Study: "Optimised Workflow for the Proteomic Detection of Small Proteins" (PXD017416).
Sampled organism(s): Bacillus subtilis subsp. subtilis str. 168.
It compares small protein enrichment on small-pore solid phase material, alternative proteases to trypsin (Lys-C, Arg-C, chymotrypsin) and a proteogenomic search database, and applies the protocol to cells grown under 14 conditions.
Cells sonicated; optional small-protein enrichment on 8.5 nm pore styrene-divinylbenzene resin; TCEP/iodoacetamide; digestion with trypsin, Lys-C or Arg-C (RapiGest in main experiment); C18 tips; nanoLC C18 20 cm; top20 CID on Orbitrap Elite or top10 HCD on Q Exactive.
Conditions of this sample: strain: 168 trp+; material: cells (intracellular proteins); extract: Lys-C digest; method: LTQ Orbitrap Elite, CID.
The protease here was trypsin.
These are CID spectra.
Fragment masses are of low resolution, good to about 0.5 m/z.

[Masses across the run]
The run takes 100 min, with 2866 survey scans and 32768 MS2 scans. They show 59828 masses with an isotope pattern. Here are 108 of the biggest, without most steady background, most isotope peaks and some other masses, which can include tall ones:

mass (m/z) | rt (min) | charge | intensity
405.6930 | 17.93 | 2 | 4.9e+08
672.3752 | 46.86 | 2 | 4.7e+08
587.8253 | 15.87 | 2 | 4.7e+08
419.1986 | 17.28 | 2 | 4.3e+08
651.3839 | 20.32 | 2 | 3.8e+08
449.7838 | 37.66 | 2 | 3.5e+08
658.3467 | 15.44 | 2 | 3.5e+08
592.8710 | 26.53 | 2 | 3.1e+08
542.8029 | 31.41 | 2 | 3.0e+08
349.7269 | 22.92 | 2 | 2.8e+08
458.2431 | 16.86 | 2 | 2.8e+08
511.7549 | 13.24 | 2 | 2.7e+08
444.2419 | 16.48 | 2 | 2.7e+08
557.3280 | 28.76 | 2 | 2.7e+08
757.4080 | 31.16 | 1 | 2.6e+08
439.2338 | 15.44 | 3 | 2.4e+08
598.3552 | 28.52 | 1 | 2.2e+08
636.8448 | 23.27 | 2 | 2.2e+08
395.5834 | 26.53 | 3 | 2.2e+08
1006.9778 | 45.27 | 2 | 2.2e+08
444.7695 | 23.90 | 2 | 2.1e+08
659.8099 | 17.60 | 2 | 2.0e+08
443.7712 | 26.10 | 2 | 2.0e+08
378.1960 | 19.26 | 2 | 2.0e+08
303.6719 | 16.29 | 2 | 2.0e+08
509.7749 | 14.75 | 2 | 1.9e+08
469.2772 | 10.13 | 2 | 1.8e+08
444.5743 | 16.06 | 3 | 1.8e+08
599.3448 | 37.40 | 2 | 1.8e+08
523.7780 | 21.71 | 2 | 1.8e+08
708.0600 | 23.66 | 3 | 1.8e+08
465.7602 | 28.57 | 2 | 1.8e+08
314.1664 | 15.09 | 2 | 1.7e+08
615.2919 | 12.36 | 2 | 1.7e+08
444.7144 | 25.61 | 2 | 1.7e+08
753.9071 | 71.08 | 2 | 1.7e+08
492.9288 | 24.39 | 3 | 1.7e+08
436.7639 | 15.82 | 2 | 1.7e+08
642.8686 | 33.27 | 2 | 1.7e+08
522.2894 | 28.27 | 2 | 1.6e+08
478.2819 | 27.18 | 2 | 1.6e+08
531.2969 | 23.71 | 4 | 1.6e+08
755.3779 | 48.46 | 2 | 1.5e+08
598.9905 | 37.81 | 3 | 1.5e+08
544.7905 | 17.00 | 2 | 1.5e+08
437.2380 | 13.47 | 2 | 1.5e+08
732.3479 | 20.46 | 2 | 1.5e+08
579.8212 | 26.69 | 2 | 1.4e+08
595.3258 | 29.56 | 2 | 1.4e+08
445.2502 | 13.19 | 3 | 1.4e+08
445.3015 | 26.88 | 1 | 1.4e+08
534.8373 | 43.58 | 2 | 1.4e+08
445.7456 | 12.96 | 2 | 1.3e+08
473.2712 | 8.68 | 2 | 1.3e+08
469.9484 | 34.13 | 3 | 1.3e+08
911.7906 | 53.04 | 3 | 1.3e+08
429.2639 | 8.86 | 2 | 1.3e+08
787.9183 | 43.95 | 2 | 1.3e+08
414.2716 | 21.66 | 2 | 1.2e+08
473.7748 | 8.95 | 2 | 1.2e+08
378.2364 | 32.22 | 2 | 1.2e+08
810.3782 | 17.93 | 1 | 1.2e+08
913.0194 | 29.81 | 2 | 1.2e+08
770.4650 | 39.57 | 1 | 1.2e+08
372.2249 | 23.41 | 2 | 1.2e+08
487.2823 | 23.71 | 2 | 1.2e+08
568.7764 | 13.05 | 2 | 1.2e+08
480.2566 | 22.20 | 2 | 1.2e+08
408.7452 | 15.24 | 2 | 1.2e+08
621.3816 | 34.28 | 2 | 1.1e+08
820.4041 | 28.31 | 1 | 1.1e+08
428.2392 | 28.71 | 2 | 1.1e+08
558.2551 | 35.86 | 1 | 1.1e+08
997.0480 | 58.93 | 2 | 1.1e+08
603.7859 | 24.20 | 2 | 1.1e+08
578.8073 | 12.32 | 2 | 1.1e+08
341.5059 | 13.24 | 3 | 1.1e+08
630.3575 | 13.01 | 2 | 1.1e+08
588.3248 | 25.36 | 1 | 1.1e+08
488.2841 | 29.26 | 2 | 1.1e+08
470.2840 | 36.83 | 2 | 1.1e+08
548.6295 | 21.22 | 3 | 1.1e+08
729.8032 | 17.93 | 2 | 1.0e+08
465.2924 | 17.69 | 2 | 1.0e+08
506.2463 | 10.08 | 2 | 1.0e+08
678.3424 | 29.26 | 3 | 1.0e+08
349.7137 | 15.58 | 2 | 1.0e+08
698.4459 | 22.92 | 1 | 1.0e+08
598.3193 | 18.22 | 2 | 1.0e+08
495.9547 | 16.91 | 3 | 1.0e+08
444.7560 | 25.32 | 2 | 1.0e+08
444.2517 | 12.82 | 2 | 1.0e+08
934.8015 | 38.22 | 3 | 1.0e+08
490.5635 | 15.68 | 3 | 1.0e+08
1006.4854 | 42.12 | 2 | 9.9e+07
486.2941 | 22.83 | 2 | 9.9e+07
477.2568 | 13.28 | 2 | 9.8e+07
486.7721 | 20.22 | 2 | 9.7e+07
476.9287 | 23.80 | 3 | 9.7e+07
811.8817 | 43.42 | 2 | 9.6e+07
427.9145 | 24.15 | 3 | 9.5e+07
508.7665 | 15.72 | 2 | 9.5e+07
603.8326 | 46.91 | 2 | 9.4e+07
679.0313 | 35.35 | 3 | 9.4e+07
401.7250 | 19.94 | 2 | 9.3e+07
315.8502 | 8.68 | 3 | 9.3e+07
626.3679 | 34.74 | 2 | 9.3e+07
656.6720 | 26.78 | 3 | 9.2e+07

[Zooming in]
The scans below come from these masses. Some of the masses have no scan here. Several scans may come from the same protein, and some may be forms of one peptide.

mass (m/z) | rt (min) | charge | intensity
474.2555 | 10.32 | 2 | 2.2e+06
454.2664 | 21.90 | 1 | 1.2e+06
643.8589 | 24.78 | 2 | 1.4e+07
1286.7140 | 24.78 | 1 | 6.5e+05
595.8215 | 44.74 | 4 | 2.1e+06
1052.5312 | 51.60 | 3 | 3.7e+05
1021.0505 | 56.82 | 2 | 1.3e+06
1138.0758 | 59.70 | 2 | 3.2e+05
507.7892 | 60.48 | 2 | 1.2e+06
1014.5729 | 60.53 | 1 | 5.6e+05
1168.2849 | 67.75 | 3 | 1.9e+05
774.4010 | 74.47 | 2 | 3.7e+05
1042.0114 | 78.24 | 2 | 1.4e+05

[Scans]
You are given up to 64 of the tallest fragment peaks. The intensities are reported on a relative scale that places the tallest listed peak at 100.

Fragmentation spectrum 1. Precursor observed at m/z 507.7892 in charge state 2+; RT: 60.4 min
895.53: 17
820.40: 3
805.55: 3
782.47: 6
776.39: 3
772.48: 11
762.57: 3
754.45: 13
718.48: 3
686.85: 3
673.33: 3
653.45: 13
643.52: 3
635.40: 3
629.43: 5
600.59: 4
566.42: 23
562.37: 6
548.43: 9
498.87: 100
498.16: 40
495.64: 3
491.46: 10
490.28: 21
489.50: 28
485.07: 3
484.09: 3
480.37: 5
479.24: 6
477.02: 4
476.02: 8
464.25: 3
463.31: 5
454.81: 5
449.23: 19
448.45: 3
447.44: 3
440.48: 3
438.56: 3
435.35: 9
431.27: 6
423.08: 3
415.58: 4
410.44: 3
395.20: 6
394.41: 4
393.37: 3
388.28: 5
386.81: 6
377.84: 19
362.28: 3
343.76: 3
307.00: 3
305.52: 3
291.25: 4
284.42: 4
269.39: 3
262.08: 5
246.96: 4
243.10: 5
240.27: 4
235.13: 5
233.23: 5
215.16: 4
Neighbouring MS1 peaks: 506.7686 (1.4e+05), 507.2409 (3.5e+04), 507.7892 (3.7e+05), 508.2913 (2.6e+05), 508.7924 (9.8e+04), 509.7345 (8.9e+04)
Ions assigned: 233.23 y2, 362.28 y3, 449.23 y4, 562.37 y5, 772.48 y7, 243.10 b2, 566.42 b5, 653.45 b6, 782.47 b7, 895.53 b8, 431.27 y4-H2O, 435.35 b4-H2O, 548.43 b5-H2O, 635.40 b6-H2O, 754.45 y7-H2O or a7, 498.87 prec-H2O++
Leading candidate: EIPIISELT 0.99

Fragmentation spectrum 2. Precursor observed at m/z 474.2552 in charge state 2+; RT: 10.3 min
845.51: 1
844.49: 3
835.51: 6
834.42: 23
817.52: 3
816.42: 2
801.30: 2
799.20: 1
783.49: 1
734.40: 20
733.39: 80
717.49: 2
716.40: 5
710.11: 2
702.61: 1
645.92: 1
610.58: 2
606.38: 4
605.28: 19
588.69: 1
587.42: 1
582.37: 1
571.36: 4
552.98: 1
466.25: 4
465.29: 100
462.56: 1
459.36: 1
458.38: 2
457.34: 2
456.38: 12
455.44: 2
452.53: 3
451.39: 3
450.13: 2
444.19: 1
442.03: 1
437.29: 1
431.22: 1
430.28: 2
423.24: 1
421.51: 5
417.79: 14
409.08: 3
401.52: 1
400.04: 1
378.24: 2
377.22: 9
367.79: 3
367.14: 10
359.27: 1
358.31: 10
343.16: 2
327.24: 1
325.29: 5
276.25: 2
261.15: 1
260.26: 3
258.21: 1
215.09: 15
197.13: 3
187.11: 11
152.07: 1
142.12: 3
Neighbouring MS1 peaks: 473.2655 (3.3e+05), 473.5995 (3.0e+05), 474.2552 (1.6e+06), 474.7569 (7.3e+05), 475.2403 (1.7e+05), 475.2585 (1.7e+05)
Ions assigned: 276.25 y2, 377.22 y3, 605.28 y5, 733.39 y6, 367.14 y6++, 834.42 y7, 417.79 y7++, 215.09 b2, 571.36 b5, 458.38 y4-H2O, 716.40 y6-NH3, 358.31 y6-H2O++, 817.52 y7-NH3, 197.13 b2-H2O, 325.29 b3-H2O, 187.11 a2, 465.29 prec-H2O++, 378.24 y3 isotope, 606.38 y5 isotope, 717.49 y6-NH3 isotope, 734.40 y6 isotope, 835.51 y7 isotope
Leading candidate: ITQEVTEK 0.99

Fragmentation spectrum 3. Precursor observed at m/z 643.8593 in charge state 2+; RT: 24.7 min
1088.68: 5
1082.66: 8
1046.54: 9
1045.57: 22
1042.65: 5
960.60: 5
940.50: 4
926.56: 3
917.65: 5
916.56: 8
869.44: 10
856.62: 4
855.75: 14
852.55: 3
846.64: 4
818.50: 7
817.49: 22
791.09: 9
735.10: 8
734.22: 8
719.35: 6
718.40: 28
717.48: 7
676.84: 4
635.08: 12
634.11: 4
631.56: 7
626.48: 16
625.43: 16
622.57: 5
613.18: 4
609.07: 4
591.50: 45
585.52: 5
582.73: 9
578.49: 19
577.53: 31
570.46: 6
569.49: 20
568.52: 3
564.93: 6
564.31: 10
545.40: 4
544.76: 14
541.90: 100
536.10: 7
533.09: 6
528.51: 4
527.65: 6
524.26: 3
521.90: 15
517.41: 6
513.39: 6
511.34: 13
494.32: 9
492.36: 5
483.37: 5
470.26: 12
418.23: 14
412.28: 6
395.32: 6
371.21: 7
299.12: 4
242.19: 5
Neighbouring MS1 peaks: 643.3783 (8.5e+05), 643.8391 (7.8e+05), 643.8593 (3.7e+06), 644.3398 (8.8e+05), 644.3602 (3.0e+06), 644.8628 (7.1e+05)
Ions assigned: 418.23 y4, 517.41 y5, 718.40 y7, 817.49 y8, 916.56 y9, 1045.57 y10, 242.19 b2, 371.21 b3, 470.26 b4, 569.49 b5, 869.44 b8, 926.56 b9, 1082.66 b10, 541.90 b10++, 591.50 b11++, 852.55 b8-NH3, 635.08 prec-H2O++, 570.46 b5 isotope, 719.35 y7 isotope, 818.50 y8 isotope, 917.65 y9 isotope, 1046.54 y10 isotope
Leading candidate: IQEVVSNVGRVS 0.99

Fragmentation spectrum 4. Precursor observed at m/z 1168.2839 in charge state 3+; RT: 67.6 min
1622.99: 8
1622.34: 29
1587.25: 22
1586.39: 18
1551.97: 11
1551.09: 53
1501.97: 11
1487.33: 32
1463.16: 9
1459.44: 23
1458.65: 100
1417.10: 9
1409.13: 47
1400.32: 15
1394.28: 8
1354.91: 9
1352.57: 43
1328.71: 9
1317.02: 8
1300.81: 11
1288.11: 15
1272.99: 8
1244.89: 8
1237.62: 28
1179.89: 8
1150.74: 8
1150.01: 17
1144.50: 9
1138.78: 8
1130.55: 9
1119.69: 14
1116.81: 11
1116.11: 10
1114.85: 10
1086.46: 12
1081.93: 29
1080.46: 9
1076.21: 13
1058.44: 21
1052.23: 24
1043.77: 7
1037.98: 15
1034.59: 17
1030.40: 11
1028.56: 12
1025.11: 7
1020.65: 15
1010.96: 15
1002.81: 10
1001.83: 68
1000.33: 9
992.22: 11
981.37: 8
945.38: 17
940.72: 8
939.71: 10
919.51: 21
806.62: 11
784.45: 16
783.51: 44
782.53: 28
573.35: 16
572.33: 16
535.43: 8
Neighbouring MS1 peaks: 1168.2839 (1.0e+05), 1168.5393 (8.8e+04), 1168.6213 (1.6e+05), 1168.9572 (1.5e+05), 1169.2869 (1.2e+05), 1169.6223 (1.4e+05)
Ions assigned: 1030.40 y11, 1501.97 y15, 1272.99 y24++, 1317.02 y25++, 1417.10 y27++, 1001.83 b18++, 1052.23 b19++, 1116.11 b20++, 1237.62 b22++, 1288.11 b23++, 1352.57 b24++, 1409.13 b25++, 939.71 b25+++, 1458.65 b26++, 1551.09 b29++, 1586.39 b30++, 782.53 y9-H2O
Leading candidate: ELIDSLSLSYNRARQAAITQEITEIVGGAAALE 0.90

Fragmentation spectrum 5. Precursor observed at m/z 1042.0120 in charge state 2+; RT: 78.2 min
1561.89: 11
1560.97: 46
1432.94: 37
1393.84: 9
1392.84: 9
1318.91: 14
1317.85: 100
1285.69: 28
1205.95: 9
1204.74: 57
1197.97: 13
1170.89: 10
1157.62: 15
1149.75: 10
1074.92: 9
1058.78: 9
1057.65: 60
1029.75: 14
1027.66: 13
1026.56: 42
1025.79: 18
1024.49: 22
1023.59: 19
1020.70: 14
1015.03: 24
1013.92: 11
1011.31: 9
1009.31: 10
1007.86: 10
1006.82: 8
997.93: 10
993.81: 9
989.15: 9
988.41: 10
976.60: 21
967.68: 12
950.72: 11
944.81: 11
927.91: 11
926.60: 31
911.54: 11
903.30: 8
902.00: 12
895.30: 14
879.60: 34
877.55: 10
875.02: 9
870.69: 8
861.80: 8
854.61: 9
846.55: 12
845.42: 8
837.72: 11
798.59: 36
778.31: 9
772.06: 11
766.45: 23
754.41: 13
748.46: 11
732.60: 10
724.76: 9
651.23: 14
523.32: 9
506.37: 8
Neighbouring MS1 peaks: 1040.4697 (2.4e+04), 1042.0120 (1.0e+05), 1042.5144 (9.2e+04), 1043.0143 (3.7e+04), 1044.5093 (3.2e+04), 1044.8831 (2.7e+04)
Ions assigned: 523.32 y4, 766.45 y7, 879.60 y8, 1026.56 y9, 1157.62 y10, 1285.69 y11, 798.59 b7, 926.60 b8, 1057.65 b9, 1204.74 b10, 1317.85 b11, 1432.94 b12, 1560.97 b14, 748.46 y7-H2O, 1027.66 y9 isotope, 1058.78 b9 isotope, 1318.91 b11 isotope, 1561.89 b14 isotope
Leading candidate: DLARQTIQMFIDGAFDEL 0.99

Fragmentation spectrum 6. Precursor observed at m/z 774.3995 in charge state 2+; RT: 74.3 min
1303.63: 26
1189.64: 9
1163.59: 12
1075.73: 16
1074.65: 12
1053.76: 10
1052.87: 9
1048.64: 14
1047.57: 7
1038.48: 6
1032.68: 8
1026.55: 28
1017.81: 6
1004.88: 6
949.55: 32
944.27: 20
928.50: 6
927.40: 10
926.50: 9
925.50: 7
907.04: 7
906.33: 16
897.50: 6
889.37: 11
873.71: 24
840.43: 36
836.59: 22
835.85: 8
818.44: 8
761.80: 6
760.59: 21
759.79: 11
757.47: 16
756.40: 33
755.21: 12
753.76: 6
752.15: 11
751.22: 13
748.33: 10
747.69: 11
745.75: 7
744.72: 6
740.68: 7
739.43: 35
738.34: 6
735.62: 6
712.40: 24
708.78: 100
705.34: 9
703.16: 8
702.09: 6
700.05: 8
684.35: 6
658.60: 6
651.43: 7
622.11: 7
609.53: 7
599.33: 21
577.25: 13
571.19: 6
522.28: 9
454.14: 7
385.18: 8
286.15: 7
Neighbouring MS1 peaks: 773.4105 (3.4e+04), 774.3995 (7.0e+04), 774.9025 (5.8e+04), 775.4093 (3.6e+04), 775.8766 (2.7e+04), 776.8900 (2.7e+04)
Ions assigned: 522.28 y4, 651.43 y5, 836.59 y7, 949.55 y8, 1048.64 y9, 1163.59 y10, 286.15 b3, 385.18 b4, 599.33 b6, 712.40 b7, 840.43 b8, 897.50 b9, 1026.55 b10, 1189.64 b11, 1303.63 b12, 818.44 y7-H2O, 684.35 a7
Leading candidate: DGLVDVLQGEYNLL 0.99

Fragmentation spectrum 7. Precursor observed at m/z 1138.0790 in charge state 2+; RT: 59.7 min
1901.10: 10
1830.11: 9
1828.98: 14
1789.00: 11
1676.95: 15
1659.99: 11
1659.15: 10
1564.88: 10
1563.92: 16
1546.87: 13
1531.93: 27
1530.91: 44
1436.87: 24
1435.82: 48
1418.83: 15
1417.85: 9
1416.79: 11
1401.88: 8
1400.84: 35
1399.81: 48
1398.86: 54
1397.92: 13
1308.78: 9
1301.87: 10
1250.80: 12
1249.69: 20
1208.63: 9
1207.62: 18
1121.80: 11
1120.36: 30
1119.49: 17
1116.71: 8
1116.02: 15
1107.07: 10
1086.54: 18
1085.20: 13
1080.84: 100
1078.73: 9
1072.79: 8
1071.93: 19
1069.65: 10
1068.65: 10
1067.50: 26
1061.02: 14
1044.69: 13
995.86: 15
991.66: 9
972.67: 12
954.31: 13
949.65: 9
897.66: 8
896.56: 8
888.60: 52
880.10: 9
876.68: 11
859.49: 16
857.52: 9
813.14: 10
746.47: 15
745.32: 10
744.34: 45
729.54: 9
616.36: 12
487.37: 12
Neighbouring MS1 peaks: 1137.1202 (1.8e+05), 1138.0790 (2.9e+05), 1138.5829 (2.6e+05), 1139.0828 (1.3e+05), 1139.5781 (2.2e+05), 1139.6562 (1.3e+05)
Relative to scan 6, this peptide measures about 727.36 Da heavier. Shifted by that mass: that scan's y4 to 1249.69 (y10 here), y7 to 1563.92 (y13 here), y8 to 1676.95 (y14 here).
Ions assigned: 746.47 y6, 859.49 y7, 972.67 y8, 1086.54 y9, 1249.69 y10, 1435.82 y12, 1563.92 y13, 1676.95 y14, 888.60 y15++, 995.86 y17++, 1080.84 y19++, 1416.79 b13, 1069.65 y9-NH3, 1546.87 y13-NH3, 1398.86 b13-H2O, 1901.10 a17, 1250.80 y10 isotope, 1399.81 b13-H2O isotope, 1417.85 b13 isotope, 1436.87 y12 isotope, 1564.88 y13 isotope
Leading candidate: DGLVDVLQGEYNLLNREAEK 0.99

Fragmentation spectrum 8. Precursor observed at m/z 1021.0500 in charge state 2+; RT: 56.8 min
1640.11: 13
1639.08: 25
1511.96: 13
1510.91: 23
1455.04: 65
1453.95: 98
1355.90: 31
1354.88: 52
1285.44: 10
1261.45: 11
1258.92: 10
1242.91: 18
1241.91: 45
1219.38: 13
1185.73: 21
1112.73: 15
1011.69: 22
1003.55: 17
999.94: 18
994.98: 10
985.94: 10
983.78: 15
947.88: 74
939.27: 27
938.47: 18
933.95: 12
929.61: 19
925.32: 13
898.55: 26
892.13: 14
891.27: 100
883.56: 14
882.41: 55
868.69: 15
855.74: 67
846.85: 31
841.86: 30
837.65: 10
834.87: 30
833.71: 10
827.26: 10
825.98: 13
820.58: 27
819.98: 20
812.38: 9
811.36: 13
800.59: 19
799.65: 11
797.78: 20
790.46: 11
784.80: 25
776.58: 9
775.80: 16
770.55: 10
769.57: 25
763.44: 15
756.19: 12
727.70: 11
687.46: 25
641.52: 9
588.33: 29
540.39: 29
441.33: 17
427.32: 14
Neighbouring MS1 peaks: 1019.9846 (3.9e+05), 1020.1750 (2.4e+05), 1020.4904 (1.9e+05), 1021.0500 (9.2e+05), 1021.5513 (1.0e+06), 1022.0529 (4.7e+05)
Ions assigned: 588.33 y7, 687.46 y8, 800.59 y9, 929.61 y10, 427.32 b4, 540.39 b5, 641.52 b6, 769.57 b7, 898.55 b8, 1011.69 b9, 1112.73 b10, 1241.91 b11, 1354.88 b12, 1453.95 b13, 727.70 b13++, 1510.91 b14, 756.19 b14++, 1639.08 b16, 855.74 b17++, 891.27 b18++, 947.88 b19++, 983.78 a9, 770.55 b7 isotope, 1242.91 b11 isotope, 1355.90 b12 isotope, 1455.04 b13 isotope, 1511.96 b14 isotope, 1640.11 b16 isotope
Leading candidate: RQAAITQEITEIVGGAAALE 0.99

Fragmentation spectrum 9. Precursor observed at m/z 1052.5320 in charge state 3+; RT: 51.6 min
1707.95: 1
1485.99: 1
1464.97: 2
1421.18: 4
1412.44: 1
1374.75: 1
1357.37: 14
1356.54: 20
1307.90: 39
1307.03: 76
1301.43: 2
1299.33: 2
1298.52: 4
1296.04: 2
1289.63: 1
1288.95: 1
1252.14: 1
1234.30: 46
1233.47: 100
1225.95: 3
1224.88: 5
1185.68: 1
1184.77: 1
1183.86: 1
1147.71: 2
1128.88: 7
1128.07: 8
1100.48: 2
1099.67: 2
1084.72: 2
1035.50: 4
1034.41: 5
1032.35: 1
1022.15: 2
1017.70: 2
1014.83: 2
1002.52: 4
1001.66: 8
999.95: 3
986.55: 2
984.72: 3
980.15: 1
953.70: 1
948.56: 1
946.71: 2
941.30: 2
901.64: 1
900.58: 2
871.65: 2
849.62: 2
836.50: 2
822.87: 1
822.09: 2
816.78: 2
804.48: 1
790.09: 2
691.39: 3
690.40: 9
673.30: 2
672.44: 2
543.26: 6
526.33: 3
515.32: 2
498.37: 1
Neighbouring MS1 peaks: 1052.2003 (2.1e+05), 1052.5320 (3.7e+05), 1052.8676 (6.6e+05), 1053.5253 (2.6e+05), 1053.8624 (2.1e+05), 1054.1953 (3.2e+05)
Ions assigned: 1100.48 y21++, 1233.47 y24++, 1307.03 y25++, 1356.54 y26++, 543.26 b5, 690.40 b6, 900.58 b8, 1224.88 y24-H2O++, 526.33 b5-NH3, 672.44 b6-H2O, 673.30 b6-NH3, 515.32 a5, 691.39 b6 isotope, 901.64 b8 isotope
Leading candidate: SDLQVFPIGLGTNAVGGHNLYPN[Deamidated]LNEETGK 0.40; SDLQVFPIGLGTNAVGGHN[Deamidated]LYPNLNEETGK 0.15; SDLQVFPIGLGTNAVGGHNLYPNLNEETGK picked at isotope +1 0.10; SDLQVFPIGLGTNAVGGHNLYPNLN[Deamidated]EETGK 0.10

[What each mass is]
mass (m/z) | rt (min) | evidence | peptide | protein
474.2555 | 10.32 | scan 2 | ITQEVTEK | atpG
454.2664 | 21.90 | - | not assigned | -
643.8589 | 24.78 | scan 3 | IQEVVSNVGRVS | atpG
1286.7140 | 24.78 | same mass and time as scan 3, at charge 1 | IQEVVSNVGRVS | atpG
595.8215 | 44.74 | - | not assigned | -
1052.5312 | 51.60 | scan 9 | SDLQVFPIGLGTNAVGGHNLYPN[Deamidated]LNEETGK (only a guess) | iolS, if the peptide is right
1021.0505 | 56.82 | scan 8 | RQAAITQEITEIVGGAAALE | atpG
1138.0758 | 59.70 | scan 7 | DGLVDVLQGEYNLLNREAEK | iolS
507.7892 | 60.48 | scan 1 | EIPIISELT | atpG
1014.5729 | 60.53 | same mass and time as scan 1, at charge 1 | EIPIISELT | atpG
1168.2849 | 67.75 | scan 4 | ELIDSLSLSYNRARQAAITQEITEIVGGAAALE | atpG
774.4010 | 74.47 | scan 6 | DGLVDVLQGEYNLL | iolS
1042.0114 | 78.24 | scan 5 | DLARQTIQMFIDGAFDEL | atpG

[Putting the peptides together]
- Scans 1, 2, 3, 4, 5 and 8: 6 peptides of ATP synthase gamma chain (atpG, P37810). These scans cover residues 49-60, 130-138, 151-168, 179-186 and 255-287 of its 287 residues.
- Scans 6 and 7: 2 peptides of Aldo-keto reductase IolS (iolS, P46336). These scans cover residues 168-187 of its 310 residues. Scan 9 may belong here too.